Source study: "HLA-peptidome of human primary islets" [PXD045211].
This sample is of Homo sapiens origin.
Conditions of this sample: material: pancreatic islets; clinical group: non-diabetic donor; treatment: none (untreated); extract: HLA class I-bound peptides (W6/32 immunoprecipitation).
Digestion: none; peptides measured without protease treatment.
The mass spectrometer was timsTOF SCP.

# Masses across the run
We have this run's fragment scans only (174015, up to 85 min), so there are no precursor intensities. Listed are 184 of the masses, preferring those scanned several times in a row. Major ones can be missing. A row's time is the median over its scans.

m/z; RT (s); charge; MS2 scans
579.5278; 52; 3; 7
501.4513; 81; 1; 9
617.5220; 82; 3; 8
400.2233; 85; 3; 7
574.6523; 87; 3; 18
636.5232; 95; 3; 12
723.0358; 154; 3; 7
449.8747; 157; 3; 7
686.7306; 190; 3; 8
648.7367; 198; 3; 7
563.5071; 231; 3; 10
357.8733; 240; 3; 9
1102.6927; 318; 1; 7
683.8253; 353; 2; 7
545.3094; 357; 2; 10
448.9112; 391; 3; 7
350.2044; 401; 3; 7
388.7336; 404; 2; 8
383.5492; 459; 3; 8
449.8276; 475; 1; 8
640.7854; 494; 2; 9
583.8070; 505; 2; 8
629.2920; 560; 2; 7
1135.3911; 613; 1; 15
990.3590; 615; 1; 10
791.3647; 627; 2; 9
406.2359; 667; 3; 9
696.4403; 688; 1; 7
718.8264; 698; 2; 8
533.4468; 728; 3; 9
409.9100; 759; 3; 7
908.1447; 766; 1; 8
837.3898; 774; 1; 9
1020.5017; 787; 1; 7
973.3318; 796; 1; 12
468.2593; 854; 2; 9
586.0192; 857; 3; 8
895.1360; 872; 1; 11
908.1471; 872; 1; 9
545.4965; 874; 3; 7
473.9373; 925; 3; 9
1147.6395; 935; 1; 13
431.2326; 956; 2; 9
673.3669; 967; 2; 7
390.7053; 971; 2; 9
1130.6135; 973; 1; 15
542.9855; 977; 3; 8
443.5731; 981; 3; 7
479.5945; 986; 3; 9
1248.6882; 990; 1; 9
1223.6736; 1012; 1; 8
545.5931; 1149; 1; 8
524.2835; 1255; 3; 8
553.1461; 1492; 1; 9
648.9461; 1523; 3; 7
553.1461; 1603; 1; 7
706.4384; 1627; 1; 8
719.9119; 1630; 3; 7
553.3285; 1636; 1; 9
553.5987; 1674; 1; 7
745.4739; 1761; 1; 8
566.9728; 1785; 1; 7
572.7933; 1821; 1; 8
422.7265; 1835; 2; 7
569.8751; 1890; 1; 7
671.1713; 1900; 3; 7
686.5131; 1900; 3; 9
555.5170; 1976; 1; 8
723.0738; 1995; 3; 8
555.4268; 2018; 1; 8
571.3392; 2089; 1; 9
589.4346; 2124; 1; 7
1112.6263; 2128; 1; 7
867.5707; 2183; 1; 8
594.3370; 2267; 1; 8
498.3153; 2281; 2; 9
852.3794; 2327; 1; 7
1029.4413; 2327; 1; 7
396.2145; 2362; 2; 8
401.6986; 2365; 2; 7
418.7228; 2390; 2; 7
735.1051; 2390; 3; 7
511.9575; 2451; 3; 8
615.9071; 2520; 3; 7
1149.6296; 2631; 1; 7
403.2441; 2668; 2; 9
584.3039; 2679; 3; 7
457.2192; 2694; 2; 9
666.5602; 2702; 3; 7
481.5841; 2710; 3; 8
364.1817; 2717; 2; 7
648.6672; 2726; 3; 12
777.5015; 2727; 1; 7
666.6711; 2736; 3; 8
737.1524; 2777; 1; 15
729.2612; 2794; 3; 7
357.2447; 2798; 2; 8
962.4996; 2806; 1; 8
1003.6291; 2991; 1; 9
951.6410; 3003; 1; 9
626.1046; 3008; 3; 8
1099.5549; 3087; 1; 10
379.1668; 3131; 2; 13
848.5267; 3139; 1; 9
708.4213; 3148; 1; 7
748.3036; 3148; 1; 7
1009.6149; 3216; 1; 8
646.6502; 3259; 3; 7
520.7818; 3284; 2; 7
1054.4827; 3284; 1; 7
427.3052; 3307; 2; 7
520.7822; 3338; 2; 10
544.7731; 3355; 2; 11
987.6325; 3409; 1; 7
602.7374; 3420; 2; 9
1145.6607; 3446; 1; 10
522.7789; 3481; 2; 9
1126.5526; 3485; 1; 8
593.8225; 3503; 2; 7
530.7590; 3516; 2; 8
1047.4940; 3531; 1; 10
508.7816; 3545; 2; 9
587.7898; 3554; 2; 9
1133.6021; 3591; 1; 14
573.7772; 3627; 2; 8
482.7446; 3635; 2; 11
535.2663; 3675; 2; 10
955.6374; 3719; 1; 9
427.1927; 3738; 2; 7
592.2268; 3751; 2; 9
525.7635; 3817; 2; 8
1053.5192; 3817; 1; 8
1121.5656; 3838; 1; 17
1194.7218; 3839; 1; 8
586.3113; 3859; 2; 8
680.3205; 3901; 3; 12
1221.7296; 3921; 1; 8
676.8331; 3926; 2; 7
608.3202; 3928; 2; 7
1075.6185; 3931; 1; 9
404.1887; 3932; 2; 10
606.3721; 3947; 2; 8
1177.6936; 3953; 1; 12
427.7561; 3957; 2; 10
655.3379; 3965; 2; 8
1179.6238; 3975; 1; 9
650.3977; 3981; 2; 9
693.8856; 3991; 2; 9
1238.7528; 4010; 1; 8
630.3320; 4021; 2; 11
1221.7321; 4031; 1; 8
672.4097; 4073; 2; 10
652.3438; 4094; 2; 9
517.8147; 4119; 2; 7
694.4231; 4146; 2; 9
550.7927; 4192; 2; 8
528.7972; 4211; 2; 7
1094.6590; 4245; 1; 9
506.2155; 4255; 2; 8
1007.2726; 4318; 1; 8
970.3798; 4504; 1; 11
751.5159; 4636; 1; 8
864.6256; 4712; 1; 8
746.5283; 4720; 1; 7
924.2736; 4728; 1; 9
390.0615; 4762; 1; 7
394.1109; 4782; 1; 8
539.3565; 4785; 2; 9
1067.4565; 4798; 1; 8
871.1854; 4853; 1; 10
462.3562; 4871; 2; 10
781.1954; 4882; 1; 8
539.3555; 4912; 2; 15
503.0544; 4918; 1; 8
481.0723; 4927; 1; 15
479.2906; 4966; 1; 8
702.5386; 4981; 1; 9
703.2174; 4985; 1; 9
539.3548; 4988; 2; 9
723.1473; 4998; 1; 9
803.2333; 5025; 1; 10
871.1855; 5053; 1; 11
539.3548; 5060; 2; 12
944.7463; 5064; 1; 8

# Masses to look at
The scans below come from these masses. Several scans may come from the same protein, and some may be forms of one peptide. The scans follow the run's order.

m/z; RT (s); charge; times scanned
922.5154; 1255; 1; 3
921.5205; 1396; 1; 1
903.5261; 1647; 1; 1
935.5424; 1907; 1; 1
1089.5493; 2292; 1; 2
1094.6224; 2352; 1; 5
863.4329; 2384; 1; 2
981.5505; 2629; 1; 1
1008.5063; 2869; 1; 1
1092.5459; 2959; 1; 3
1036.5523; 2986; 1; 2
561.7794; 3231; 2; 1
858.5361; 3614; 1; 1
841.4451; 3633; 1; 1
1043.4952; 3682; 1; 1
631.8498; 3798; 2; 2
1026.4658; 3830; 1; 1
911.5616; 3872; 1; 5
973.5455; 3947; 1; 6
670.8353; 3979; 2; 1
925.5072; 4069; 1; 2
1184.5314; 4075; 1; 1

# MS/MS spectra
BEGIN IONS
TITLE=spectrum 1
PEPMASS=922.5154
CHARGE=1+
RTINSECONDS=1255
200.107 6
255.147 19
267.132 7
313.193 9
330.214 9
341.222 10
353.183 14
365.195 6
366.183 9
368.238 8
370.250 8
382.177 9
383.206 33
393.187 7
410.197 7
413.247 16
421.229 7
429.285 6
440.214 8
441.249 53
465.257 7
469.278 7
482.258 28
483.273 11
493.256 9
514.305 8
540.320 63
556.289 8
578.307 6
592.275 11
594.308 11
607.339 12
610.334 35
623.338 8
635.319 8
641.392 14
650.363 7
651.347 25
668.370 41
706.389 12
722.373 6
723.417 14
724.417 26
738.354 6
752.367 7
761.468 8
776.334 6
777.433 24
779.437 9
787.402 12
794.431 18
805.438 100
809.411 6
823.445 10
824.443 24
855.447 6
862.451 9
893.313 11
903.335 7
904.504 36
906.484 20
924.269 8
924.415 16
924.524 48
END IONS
Possible peptides:
  AQIQVQHV, 99%
Source protein: Transcriptional regulator QRICH1 (QRICH1, Q2TAL8)
Annotated peaks: 255.147: y2; 383.206: y3; 610.334: y5; 723.417: y6; 200.107: b2; 313.193: b3; 441.249: b4; 540.320: b5; 668.370: b6; 805.438: b7; 365.195: y3-H2O; 465.257: y4-NH3; 706.389: y6-NH3; 650.363: b6-H2O; 651.347: b6-NH3; 413.247: a4; 777.433: a7; 904.504: p-H2O; 341.222: IQV internal; 469.278: QIQV internal; 493.256: QVQH internal

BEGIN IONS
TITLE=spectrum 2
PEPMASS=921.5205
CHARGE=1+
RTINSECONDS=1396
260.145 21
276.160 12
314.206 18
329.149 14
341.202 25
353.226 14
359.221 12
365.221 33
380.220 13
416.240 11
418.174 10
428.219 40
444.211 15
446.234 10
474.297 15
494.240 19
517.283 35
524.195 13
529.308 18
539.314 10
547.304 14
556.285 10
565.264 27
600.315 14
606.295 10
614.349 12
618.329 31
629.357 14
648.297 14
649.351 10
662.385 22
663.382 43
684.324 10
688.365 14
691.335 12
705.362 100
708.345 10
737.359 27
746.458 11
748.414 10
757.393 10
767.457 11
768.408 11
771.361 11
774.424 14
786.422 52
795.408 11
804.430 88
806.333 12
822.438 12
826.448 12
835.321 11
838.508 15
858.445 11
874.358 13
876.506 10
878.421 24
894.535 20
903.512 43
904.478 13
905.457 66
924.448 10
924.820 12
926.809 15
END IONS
Possible peptides:
  KMVGTTSVV, 99%
Source protein: Transcriptional regulator QRICH1 (QRICH1, Q2TAL8)
Annotated peaks: 662.385: y7; 260.145: b2; 359.221: b3; 416.240: b4; 517.283: b5; 618.329: b6; 705.362: b7; 804.430: b8; 600.315: b6-H2O; 786.422: b8-H2O; 903.512: p-H2O; 904.478: p-NH3

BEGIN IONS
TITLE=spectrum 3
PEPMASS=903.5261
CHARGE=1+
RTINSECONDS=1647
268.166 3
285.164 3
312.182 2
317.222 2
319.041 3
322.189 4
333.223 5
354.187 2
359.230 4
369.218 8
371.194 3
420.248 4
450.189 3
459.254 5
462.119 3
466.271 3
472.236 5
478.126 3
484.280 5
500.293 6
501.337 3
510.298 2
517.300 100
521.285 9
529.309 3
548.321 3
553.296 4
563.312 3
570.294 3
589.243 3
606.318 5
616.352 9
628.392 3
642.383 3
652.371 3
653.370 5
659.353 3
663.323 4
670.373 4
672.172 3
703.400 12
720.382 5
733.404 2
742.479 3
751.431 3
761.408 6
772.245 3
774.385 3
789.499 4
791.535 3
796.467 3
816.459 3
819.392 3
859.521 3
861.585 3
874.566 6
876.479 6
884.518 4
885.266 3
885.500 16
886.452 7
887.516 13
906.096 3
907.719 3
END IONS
Possible peptides:
  SLSVPSVSK, 99%
Source protein: Guided entry of tail-anchored proteins factor CAMLG (CAMLG, P49069)
Annotated peaks: 333.223: y3; 420.248: y4; 517.300: y5; 616.352: y6; 703.400: y7; 816.459: y8; 484.280: b5; 670.373: b7; 369.218: b4-H2O; 466.271: b5-H2O; 553.296: b6-H2O; 652.371: b7-H2O; 642.383: a7; 885.500: p-H2O; 371.194: SVPS internal

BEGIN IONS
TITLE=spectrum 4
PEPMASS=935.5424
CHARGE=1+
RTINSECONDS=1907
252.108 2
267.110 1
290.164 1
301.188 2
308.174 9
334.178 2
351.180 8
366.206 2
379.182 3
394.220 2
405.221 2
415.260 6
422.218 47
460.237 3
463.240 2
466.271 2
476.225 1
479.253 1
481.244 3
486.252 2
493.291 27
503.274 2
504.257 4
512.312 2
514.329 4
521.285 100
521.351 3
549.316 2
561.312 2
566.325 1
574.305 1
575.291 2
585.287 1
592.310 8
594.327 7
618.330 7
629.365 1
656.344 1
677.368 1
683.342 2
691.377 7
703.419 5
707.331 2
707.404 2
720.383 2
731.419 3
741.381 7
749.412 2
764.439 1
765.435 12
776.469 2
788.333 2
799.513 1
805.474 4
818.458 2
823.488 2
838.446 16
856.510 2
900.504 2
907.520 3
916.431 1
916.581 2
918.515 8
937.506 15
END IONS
Possible peptides:
  AVHNVPLSV, 99%
Source protein: Sulfiredoxin-1 (SRXN1, Q9BYN0)
Annotated peaks: 415.260: y4; 514.329: y5; 765.435: y7; 308.174: b3; 422.218: b4; 521.285: b5; 618.330: b6; 731.419: b7; 818.458: b8; 503.274: b5-H2O; 504.257: b5-NH3; 394.220: a4; 493.291: a5; 918.515: p-NH3; 252.108: HN internal; 351.180: VHN internal

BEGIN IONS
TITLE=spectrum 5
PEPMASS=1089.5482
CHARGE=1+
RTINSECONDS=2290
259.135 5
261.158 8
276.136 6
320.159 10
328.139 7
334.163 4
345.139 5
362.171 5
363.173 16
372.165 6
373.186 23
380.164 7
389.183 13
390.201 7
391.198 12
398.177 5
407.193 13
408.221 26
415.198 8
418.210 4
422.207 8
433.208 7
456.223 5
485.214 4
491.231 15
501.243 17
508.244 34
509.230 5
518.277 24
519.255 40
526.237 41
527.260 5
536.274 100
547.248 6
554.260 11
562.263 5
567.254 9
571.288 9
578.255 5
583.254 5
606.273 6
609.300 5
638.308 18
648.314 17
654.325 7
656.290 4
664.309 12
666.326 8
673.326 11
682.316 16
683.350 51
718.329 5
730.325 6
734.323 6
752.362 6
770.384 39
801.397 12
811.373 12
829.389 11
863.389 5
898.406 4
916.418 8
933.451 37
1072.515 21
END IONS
Possible peptides:
  GVYSFQFNK, 99%
Source protein: RNA-binding motif, single-stranded-interacting protein 2 (RBMS2, Q15434)
Annotated peaks: 261.158: y2; 408.221: y3; 536.274: y4; 683.350: y5; 770.384: y6; 933.451: y7; 320.159: b3; 407.193: b4; 554.260: b5; 682.316: b6; 829.389: b7; 518.277: y4-H2O; 519.255: y4-NH3; 666.326: y5-NH3; 752.362: y6-H2O; 916.418: y7-NH3; 389.183: b4-H2O; 664.309: b6-H2O; 811.373: b7-H2O; 654.325: a6; 801.397: a7; 1072.515: p-NH3; 276.136: FQ internal; 380.164: YSF-H2O internal; 398.177: YSF internal; 526.237: YSFQ internal

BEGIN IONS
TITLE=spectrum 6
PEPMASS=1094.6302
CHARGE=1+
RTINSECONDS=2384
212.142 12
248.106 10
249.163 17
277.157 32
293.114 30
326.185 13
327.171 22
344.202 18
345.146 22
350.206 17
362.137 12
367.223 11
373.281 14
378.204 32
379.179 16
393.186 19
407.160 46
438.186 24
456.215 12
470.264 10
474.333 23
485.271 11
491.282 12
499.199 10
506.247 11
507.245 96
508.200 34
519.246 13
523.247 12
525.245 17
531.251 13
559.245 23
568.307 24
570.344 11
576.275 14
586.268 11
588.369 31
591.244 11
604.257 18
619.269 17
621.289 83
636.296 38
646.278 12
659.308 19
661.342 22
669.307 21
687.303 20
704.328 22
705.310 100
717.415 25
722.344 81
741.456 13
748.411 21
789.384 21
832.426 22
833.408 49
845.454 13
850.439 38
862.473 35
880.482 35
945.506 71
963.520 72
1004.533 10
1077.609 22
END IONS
Possible peptides:
  TLYENTKLL, 99%
Source protein: Tetraspanin-8 (TSPAN8, P19075)
Annotated peaks: 373.281: y3; 474.333: y4; 588.369: y5; 717.415: y6; 880.482: y7; 378.204: b3; 507.245: b4; 621.289: b5; 722.344: b6; 850.439: b7; 963.520: b8; 862.473: y7-H2O; 604.257: b5-NH3; 704.328: b6-H2O; 705.310: b6-NH3; 832.426: b7-H2O; 833.408: b7-NH3; 945.506: b8-H2O; 350.206: a3; 1077.609: p-NH3; 249.163: LY-CO internal; 277.157: LY internal; 293.114: YE internal; 345.146: ENT internal; 407.160: YEN internal; 508.200: YENT internal

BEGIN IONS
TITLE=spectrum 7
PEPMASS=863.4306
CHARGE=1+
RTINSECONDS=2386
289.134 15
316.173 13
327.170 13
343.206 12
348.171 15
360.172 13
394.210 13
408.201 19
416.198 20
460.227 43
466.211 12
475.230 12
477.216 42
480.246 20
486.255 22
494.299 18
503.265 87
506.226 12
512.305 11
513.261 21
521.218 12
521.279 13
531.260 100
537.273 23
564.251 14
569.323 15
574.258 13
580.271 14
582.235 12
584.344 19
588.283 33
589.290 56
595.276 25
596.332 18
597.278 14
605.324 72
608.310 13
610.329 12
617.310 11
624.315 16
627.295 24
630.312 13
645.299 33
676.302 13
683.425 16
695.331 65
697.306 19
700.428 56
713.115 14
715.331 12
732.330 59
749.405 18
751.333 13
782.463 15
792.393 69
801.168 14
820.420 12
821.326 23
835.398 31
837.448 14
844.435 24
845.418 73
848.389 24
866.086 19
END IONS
Possible peptides:
  APSAGFGGSL, 99%
Source protein: Serine/threonine-protein kinase ULK1 (ULK1, O75385)
Annotated peaks: 480.246: y5; 537.273: y6; 608.310: y7; 695.331: y8; 792.393: y9; 327.170: b4; 531.260: b6; 588.283: b7; 645.299: b8; 732.330: b9; 513.261: b6-H2O; 627.295: b8-H2O; 503.265: a6; 617.310: a8; 845.418: p-H2O; 460.227: PSAGF internal

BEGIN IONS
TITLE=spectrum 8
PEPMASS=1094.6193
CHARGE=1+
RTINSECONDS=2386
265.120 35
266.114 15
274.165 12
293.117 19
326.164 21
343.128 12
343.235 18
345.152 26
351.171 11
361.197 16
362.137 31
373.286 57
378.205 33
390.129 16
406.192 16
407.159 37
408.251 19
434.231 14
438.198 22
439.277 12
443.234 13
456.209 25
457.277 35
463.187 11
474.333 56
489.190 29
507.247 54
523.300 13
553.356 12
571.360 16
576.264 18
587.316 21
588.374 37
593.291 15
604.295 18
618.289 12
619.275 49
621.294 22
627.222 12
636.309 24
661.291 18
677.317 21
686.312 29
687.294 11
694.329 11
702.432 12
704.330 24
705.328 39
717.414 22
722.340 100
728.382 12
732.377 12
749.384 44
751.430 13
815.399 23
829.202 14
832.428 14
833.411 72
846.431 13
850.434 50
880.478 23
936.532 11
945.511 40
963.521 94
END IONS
Same precursor as scan 6 and at about the same time. The peaks in common include scan 6's b6, b7, b8, y3, y4, y5, y6 and y7.
Possible peptides:
  TLYENTKLL, 99%
Source protein: Tetraspanin-8 (TSPAN8, P19075)
Annotated peaks: 373.286: y3; 474.333: y4; 588.374: y5; 717.414: y6; 880.478: y7; 378.205: b3; 507.247: b4; 621.294: b5; 722.340: b6; 850.434: b7; 963.521: b8; 704.330: b6-H2O; 832.428: b7-H2O; 833.411: b7-NH3; 945.511: b8-H2O; 593.291: a5; 265.120: YE-CO internal; 293.117: YE internal; 343.235: TKL internal; 407.159: YEN internal; 457.277: NTKL internal

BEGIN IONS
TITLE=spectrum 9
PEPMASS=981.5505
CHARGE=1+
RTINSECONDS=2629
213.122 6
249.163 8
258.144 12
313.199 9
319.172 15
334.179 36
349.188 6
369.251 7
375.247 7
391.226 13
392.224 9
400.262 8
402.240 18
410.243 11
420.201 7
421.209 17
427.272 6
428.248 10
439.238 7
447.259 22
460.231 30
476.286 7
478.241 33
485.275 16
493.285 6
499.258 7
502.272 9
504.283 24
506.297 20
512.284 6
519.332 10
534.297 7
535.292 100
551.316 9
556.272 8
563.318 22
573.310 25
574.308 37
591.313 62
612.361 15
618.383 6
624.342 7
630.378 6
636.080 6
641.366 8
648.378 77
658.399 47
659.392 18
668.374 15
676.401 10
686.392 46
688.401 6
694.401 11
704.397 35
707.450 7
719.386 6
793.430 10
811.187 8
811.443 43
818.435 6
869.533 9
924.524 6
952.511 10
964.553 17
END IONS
Possible peptides:
  GIYIGSIMK, 99%
Source protein: Segment polarity protein dishevelled homolog DVL-3 (DVL3, Q92997) (or a close relative)
Annotated peaks: 535.292: y5; 648.378: y6; 811.443: y7; 924.524: y8; 334.179: b3; 447.259: b4; 504.283: b5; 591.313: b6; 704.397: b7; 630.378: y6-H2O; 793.430: y7-H2O; 573.310: b6-H2O; 686.392: b7-H2O; 476.286: a5; 563.318: a6; 676.401: a7; 258.144: IGS internal; 421.209: YIGS internal

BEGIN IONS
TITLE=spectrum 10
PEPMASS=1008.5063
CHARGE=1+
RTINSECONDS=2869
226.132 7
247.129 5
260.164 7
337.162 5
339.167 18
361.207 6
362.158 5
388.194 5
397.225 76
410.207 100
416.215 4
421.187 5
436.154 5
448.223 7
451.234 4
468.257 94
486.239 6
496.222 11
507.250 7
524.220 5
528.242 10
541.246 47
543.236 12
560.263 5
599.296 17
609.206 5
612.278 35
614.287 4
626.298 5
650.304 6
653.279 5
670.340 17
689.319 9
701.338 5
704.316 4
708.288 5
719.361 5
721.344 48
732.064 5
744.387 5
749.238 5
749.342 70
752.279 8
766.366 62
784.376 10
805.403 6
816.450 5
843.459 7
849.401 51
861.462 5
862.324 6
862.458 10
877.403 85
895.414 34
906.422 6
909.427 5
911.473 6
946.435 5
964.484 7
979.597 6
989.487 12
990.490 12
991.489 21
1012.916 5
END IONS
Possible peptides:
  [Gln->pyro-Glu]-QLNAMAHQI, 99%
Source protein: E3 ubiquitin-protein ligase AMFR (AMFR, Q9UKV5)
Annotated peaks: 260.164: y2; 397.225: y3; 468.257: y4; 599.296: y5; 670.340: y6; 784.376: y7; 339.167: b3; 410.207: b4; 541.246: b5; 612.278: b6; 749.342: b7; 877.403: b8; 451.234: y4-NH3; 524.220: b5-NH3; 721.344: a7; 849.401: a8; 990.490: p-H2O; 991.489: p-NH3; 337.162: AHQ internal

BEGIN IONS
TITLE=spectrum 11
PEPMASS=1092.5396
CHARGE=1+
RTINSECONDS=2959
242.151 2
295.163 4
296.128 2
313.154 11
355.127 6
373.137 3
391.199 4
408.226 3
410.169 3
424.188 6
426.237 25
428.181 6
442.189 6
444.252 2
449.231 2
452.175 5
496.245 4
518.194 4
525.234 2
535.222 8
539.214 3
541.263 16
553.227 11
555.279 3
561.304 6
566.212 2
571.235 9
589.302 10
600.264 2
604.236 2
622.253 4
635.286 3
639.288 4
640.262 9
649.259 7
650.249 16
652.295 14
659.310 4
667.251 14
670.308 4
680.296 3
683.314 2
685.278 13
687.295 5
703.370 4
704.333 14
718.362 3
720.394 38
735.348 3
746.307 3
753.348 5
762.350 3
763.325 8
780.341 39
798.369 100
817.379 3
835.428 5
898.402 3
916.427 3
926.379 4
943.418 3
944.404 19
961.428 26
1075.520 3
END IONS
Possible peptides:
  EQDPTNLYI, 99%
Source protein: RNA-binding motif, single-stranded-interacting protein 2 (RBMS2, Q15434) (or a close relative)
Annotated peaks: 295.163: y2; 720.394: y6; 835.428: y7; 373.137: b3; 571.235: b5; 685.278: b6; 798.369: b7; 961.428: b8; 703.370: y6-NH3; 452.175: b4-H2O; 553.227: b5-H2O; 780.341: b7-H2O; 943.418: b8-H2O; 944.404: b8-NH3; 313.154: PTN internal; 391.199: NLY internal; 426.237: PTNL internal; 428.181: DPTN internal; 442.189: QDPT internal; 589.302: PTNLY internal

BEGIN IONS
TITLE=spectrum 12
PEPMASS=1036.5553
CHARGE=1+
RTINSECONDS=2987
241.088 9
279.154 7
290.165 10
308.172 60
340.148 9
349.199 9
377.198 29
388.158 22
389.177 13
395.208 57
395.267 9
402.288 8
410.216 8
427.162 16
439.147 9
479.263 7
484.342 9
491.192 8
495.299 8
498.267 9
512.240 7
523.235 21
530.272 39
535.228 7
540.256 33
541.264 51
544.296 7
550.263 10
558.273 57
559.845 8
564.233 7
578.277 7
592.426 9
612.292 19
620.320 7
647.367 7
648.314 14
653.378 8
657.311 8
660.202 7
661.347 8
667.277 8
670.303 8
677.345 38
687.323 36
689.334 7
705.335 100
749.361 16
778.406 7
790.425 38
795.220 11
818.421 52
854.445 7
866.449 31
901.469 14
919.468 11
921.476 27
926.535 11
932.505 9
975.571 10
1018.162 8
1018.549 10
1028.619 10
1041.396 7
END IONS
Possible peptides:
  GLHSYFITV, 99%
Source protein: Protein FAM135A (FAM135A, Q9P2D6)
Annotated peaks: 866.449: y7; 308.172: b3; 395.208: b4; 558.273: b5; 705.335: b6; 818.421: b7; 919.468: b8; 377.198: b4-H2O; 540.256: b5-H2O; 687.323: b6-H2O; 901.469: b8-H2O; 530.272: a5; 677.345: a6; 790.425: a7; 1018.549: p-H2O; 388.158: HSY internal; 535.228: HSYF internal

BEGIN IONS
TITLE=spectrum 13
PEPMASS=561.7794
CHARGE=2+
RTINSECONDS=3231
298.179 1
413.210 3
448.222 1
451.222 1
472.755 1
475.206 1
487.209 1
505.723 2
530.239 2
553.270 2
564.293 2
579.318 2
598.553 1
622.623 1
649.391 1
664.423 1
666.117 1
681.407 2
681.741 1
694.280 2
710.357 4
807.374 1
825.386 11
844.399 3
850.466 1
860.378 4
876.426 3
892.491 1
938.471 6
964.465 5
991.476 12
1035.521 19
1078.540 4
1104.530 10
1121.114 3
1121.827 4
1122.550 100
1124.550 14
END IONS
Possible peptides:
  SPLDMKDGFL, 99%
Source protein: Trafficking protein particle complex subunit 1 (TRAPPC1, Q9Y5R8)
Annotated peaks: 451.222: y4; 579.318: y5; 710.357: y6; 825.386: y7; 938.471: y8; 1035.521: y9; 298.179: b3; 413.210: b4; 844.399: b8; 991.476: b9; 807.374: y7-H2O; 553.270: p-NH3^2; 1122.550: p; 448.222: KDGF internal

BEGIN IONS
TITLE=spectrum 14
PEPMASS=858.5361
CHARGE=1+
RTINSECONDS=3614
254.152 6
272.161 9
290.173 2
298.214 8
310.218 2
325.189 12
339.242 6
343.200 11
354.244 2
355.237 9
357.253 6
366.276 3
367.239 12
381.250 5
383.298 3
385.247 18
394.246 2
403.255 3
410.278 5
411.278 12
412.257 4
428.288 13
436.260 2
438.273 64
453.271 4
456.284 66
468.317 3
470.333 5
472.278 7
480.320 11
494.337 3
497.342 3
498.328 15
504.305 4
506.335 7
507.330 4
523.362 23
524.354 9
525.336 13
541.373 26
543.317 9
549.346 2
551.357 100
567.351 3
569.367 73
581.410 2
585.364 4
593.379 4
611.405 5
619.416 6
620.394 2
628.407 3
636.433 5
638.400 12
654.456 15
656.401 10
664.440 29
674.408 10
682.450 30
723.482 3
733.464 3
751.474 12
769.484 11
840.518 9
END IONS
Possible peptides:
  ALLGTIISA, 99%
Source protein: E3 ubiquitin-protein ligase AMFR (AMFR, Q9UKV5)
Annotated peaks: 290.173: y3; 403.255: y4; 504.305: y5; 674.408: y7; 298.214: b3; 355.237: b4; 456.284: b5; 569.367: b6; 682.450: b7; 769.484: b8; 272.161: y3-H2O; 385.247: y4-H2O; 543.317: y6-H2O; 656.401: y7-H2O; 438.273: b5-H2O; 551.357: b6-H2O; 664.440: b7-H2O; 751.474: b8-H2O; 428.288: a5; 541.373: a6; 654.456: a7; 840.518: p-H2O

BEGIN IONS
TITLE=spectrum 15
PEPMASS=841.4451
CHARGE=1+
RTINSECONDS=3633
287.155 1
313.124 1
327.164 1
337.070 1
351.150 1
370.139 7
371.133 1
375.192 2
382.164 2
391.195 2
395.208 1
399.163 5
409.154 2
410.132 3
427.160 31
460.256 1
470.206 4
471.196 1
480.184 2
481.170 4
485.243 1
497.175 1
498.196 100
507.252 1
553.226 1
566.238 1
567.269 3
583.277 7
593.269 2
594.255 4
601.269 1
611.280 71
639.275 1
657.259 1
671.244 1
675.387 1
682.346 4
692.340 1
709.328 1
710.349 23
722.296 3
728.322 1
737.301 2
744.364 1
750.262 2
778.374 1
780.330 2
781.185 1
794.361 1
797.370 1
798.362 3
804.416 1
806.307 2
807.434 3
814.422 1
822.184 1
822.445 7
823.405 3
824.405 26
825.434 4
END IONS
Possible peptides:
  [Gln->pyro-Glu]-QSNGGALVL, 99%
Source protein: Lysine-specific demethylase 9 (RSBN1, Q5VWQ0)
Annotated peaks: 370.139: b4; 427.160: b5; 498.196: b6; 611.280: b7; 710.349: b8; 409.154: b5-H2O; 410.132: b5-NH3; 480.184: b6-H2O; 481.170: b6-NH3; 593.269: b7-H2O; 594.255: b7-NH3; 692.340: b8-H2O; 399.163: a5; 470.206: a6; 682.346: a8

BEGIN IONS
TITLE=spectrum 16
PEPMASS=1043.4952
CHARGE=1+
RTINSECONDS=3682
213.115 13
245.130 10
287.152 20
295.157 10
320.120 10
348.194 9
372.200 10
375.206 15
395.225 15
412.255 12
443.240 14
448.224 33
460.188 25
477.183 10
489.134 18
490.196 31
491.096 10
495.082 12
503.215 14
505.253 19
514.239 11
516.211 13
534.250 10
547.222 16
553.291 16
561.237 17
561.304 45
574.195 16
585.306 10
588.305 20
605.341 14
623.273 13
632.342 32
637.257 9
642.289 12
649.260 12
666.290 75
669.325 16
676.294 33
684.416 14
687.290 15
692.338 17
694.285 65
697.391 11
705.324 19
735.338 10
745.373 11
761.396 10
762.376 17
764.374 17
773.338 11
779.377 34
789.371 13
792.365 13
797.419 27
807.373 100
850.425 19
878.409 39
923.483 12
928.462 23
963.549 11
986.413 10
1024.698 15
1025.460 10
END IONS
Possible peptides:
  DMKDGFLAF, 99%
Source protein: Trafficking protein particle complex subunit 1 (TRAPPC1, Q9Y5R8)
Annotated peaks: 669.325: y6; 797.419: y7; 928.462: y8; 490.196: b4; 547.222: b5; 694.285: b6; 807.373: b7; 878.409: b8; 666.290: a6; 779.377: a7; 850.425: a8; 320.120: DGF internal; 448.224: KDGF internal

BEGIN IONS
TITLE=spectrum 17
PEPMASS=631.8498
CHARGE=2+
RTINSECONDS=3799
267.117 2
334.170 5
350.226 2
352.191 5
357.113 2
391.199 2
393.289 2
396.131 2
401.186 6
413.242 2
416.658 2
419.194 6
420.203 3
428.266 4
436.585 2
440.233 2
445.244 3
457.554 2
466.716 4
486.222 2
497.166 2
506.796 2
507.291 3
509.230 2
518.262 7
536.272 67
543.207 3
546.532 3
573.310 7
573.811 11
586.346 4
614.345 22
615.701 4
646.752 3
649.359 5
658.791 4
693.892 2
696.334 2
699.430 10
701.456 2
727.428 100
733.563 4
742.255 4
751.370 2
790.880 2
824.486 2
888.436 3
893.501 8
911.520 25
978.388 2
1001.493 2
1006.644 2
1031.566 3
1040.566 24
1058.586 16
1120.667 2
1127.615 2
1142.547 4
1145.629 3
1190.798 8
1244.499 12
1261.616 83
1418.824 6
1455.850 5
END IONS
Possible peptides:
  RIASWLPSFSV, 99%
Source protein: E3 ubiquitin-protein ligase AMFR (AMFR, Q9UKV5)
Annotated peaks: 352.191: y3; 536.272: y5; 649.359: y6; 428.266: b4; 614.345: b5; 727.428: b6; 824.486: b7; 911.520: b8; 1058.586: b9; 1145.629: b10; 573.310: b10^2; 518.262: y5-H2O; 893.501: b8-H2O; 1040.566: b9-H2O; 1127.615: b10-H2O; 586.346: a5; 699.430: a6; 419.194: PSFS internal; 445.244: LPSF internal; 420.203: PSFS internal M+1

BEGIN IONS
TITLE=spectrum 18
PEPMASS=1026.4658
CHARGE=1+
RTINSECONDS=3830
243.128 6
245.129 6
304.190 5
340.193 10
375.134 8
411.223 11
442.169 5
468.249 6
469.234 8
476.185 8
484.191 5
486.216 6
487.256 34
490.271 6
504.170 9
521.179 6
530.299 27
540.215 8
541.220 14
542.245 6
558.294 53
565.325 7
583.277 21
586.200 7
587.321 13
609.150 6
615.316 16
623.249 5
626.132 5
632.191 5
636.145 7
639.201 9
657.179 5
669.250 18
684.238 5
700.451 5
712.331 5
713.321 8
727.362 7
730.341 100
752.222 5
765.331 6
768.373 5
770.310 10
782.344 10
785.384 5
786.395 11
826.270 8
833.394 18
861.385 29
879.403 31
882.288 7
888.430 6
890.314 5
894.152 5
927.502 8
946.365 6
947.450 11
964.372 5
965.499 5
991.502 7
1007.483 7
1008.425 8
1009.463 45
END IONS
Possible peptides:
  FPIEAGDMF, 99%
Source protein: PDZ and LIM domain protein 5 (PDLIM5, Q96HC4)
Annotated peaks: 540.215: y5; 669.250: y6; 782.344: y7; 879.403: y8; 245.129: b2; 487.256: b4; 558.294: b5; 615.316: b6; 730.341: b7; 861.385: b8; 712.331: b7-H2O; 530.299: a5; 587.321: a6; 833.394: a8; 340.193: PIE internal; 375.134: AGDM internal; 411.223: PIEA internal; 468.249: PIEAG internal; 583.277: PIEAGD internal

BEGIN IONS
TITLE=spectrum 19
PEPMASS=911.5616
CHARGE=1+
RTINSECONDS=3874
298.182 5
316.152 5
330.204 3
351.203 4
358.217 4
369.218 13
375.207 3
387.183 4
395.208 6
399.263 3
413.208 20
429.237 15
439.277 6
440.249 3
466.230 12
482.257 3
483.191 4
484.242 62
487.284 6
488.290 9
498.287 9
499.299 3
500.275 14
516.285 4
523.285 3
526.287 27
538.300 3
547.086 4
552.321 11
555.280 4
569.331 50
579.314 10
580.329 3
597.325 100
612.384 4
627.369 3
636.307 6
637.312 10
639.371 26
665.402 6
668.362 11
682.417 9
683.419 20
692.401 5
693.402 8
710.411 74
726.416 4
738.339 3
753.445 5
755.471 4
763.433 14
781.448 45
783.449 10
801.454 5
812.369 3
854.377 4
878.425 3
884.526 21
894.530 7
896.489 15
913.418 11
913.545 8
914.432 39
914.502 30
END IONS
Possible peptides:
  VEASLPIAL-[Amidated], 95%
Source protein: FERM and PDZ domain-containing protein 3 (FRMPD3, Q5JV73)
Annotated peaks: 387.183: b4; 500.275: b5; 597.325: b6; 710.411: b7; 781.448: b8; 482.257: b5-H2O; 579.314: b6-H2O; 692.401: b7-H2O; 763.433: b8-H2O; 569.331: a6; 682.417: a7; 753.445: a8; 894.530: p-NH3; 298.182: SLP internal; 369.218: ASLP internal

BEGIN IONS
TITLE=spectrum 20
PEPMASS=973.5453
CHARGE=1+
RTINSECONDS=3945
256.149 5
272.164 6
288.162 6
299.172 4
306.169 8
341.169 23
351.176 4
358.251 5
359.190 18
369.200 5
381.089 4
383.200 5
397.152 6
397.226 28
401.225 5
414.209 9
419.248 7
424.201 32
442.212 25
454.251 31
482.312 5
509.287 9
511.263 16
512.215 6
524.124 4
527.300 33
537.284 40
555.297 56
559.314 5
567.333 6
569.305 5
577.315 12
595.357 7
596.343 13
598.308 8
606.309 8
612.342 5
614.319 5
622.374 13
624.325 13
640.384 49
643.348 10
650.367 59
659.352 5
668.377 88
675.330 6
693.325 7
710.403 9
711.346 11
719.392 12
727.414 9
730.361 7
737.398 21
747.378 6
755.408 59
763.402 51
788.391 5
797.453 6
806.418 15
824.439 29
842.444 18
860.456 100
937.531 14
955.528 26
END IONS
Possible peptides:
  LPWGTLSSL, 99%
Source protein: Lysine-specific demethylase 9 (RSBN1, Q5VWQ0) (or a close relative)
Annotated peaks: 306.169: y3; 419.248: y4; 577.315: y6; 763.402: y7; 860.456: y8; 397.226: b3; 454.251: b4; 555.297: b5; 668.377: b6; 755.408: b7; 842.444: b8; 288.162: y3-H2O; 559.314: y6-H2O; 537.284: b5-H2O; 650.367: b6-H2O; 737.398: b7-H2O; 824.439: b8-H2O; 527.300: a5; 640.384: a6; 727.414: a7; 955.528: p-H2O; 272.164: GTL internal; 359.190: GTLS internal; 442.212: PWGT internal

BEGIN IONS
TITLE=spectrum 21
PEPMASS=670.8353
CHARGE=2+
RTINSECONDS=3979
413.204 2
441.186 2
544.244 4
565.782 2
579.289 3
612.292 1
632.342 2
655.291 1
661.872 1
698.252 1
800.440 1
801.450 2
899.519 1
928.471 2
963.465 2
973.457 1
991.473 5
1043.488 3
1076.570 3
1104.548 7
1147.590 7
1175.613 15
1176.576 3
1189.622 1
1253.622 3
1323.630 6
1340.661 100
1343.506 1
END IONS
Relative to scan 13, the neutral mass is about 218.11 Da heavier. The peaks in common include that scan's b4 and b9. Shifted by that mass: scan 13's y6 to 928.471 (y8 here), y7 to 1043.488 (y9 here), y9 to 1253.622 (y11 here).
Possible peptides:
  SPLDMKDGFLAF, 99%
Source protein: Trafficking protein particle complex subunit 1 (TRAPPC1, Q9Y5R8)
Annotated peaks: 928.471: y8; 1043.488: y9; 1253.622: y11; 413.204: b4; 544.244: b5; 991.473: b9; 1104.548: b10; 1175.613: b11; 973.457: b9-H2O; 579.289: b11-H2O^2; 963.465: a9; 1147.590: a11; 1340.661: p

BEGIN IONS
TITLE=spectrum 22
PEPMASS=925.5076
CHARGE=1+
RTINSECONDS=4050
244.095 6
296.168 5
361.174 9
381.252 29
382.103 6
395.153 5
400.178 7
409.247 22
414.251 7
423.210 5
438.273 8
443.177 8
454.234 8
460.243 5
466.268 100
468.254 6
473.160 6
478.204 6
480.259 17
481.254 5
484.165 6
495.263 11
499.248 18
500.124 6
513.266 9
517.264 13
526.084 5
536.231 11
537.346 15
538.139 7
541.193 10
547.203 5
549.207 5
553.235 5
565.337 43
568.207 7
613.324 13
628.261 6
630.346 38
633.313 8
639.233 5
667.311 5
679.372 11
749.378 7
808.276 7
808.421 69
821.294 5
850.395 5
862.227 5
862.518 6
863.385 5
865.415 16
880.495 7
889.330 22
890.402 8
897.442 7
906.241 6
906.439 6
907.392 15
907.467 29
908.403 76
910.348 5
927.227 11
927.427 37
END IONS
Possible peptides:
  [Gln->pyro-Glu]-QLAIGVNEV, 99%
Source protein: Ribonuclease P protein subunit p38 (RPP38, P78345)
Annotated peaks: 361.174: y3; 460.243: y4; 517.264: y5; 630.346: y6; 409.247: b4; 466.268: b5; 565.337: b6; 808.421: b8; 499.248: y5-H2O; 613.324: y6-NH3; 381.252: a4; 438.273: a5; 537.346: a6; 244.095: NE internal; 400.178: GVNE internal

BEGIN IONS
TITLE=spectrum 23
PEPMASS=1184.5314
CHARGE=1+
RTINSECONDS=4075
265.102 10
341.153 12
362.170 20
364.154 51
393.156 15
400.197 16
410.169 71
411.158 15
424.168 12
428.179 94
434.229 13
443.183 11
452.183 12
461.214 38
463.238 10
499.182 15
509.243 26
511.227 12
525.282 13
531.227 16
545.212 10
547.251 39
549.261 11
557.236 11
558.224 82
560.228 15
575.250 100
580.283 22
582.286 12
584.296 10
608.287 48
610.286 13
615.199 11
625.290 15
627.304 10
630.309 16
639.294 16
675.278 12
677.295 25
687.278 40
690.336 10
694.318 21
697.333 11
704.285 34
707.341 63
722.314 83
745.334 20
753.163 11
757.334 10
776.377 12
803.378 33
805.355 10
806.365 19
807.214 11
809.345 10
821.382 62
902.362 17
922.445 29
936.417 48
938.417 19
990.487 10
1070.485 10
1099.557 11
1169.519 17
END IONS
Possible peptides:
  NPSEFFVDVM, 99%
Source protein: Segment polarity protein dishevelled homolog DVL-3 (DVL3, Q92997) (or a close relative)
Annotated peaks: 364.154: y3; 610.286: y5; 1070.485: y9; 428.179: b4; 575.250: b5; 722.314: b6; 821.382: b7; 936.417: b8; 557.236: b5-H2O; 558.224: b5-NH3; 704.285: b6-H2O; 803.378: b7-H2O; 547.251: a5; 694.318: a6; 362.170: FVD internal; 509.243: FFVD internal; 707.341: PSEFFV internal

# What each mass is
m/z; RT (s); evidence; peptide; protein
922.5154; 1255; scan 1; AQIQVQHV; QRICH1
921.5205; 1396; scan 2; KMVGTTSVV; QRICH1
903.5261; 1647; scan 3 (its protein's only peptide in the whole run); SLSVPSVSK; CAMLG (rests on one peptide)
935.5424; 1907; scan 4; AVHNVPLSV; SRXN1
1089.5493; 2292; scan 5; GVYSFQFNK; RBMS2
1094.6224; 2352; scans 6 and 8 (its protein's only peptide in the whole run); TLYENTKLL; TSPAN8 (rests on one peptide)
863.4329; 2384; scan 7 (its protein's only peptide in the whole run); APSAGFGGSL; ULK1 (rests on one peptide)
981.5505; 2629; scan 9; GIYIGSIMK; DVL3 (or a close relative)
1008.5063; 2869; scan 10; [Gln->pyro-Glu]-QLNAMAHQI; AMFR
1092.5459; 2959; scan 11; EQDPTNLYI; RBMS2 (or a close relative)
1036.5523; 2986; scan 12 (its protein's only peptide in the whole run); GLHSYFITV; FAM135A (rests on one peptide)
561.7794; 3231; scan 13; SPLDMKDGFL; TRAPPC1
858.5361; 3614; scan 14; ALLGTIISA; AMFR
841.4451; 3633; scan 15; [Gln->pyro-Glu]-QSNGGALVL; RSBN1
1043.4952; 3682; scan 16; DMKDGFLAF; TRAPPC1
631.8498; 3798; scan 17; RIASWLPSFSV; AMFR
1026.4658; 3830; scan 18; FPIEAGDMF; PDLIM5
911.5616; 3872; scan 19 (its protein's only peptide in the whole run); VEASLPIAL-[Amidated]; FRMPD3 (rests on one peptide)
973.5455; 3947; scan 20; LPWGTLSSL; RSBN1 (or a close relative)
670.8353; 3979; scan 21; SPLDMKDGFLAF; TRAPPC1
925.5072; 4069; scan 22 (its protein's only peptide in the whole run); [Gln->pyro-Glu]-QLAIGVNEV; RPP38 (rests on one peptide)
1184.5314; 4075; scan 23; NPSEFFVDVM; DVL3 (or a close relative)

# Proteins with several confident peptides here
- Scans 1 and 2: 2 peptides of Transcriptional regulator QRICH1 (QRICH1, Q2TAL8). These scans cover residues 167-174 and 360-368 of its 776 residues.
- Scans 5 and 11: 2 peptides of RNA-binding motif, single-stranded-interacting protein 2 (RBMS2, Q15434). These scans cover residues 131-139 and 399-407 of its 407 residues. 1 of the peptides could also come from a close relative.
- Scans 9 and 23: 2 peptides of Segment polarity protein dishevelled homolog DVL-3 (DVL3, Q92997). These scans cover residues 275-283 and 707-716 of its 716 residues. Each could also come from a close relative.
- Scans 10, 14 and 17: 3 peptides of E3 ubiquitin-protein ligase AMFR (AMFR, Q9UKV5). These scans cover residues 24-32, 428-438 and 456-464 of its 643 residues.
- Scans 13, 16 and 21: 3 peptides of Trafficking protein particle complex subunit 1 (TRAPPC1, Q9Y5R8). These scans cover residues 53-64 of its 145 residues.
- Scans 15 and 20: 2 peptides of Lysine-specific demethylase 9 (RSBN1, Q5VWQ0). These scans cover residues 365-373 and 508-516 of its 802 residues. 1 of the peptides could also come from a close relative.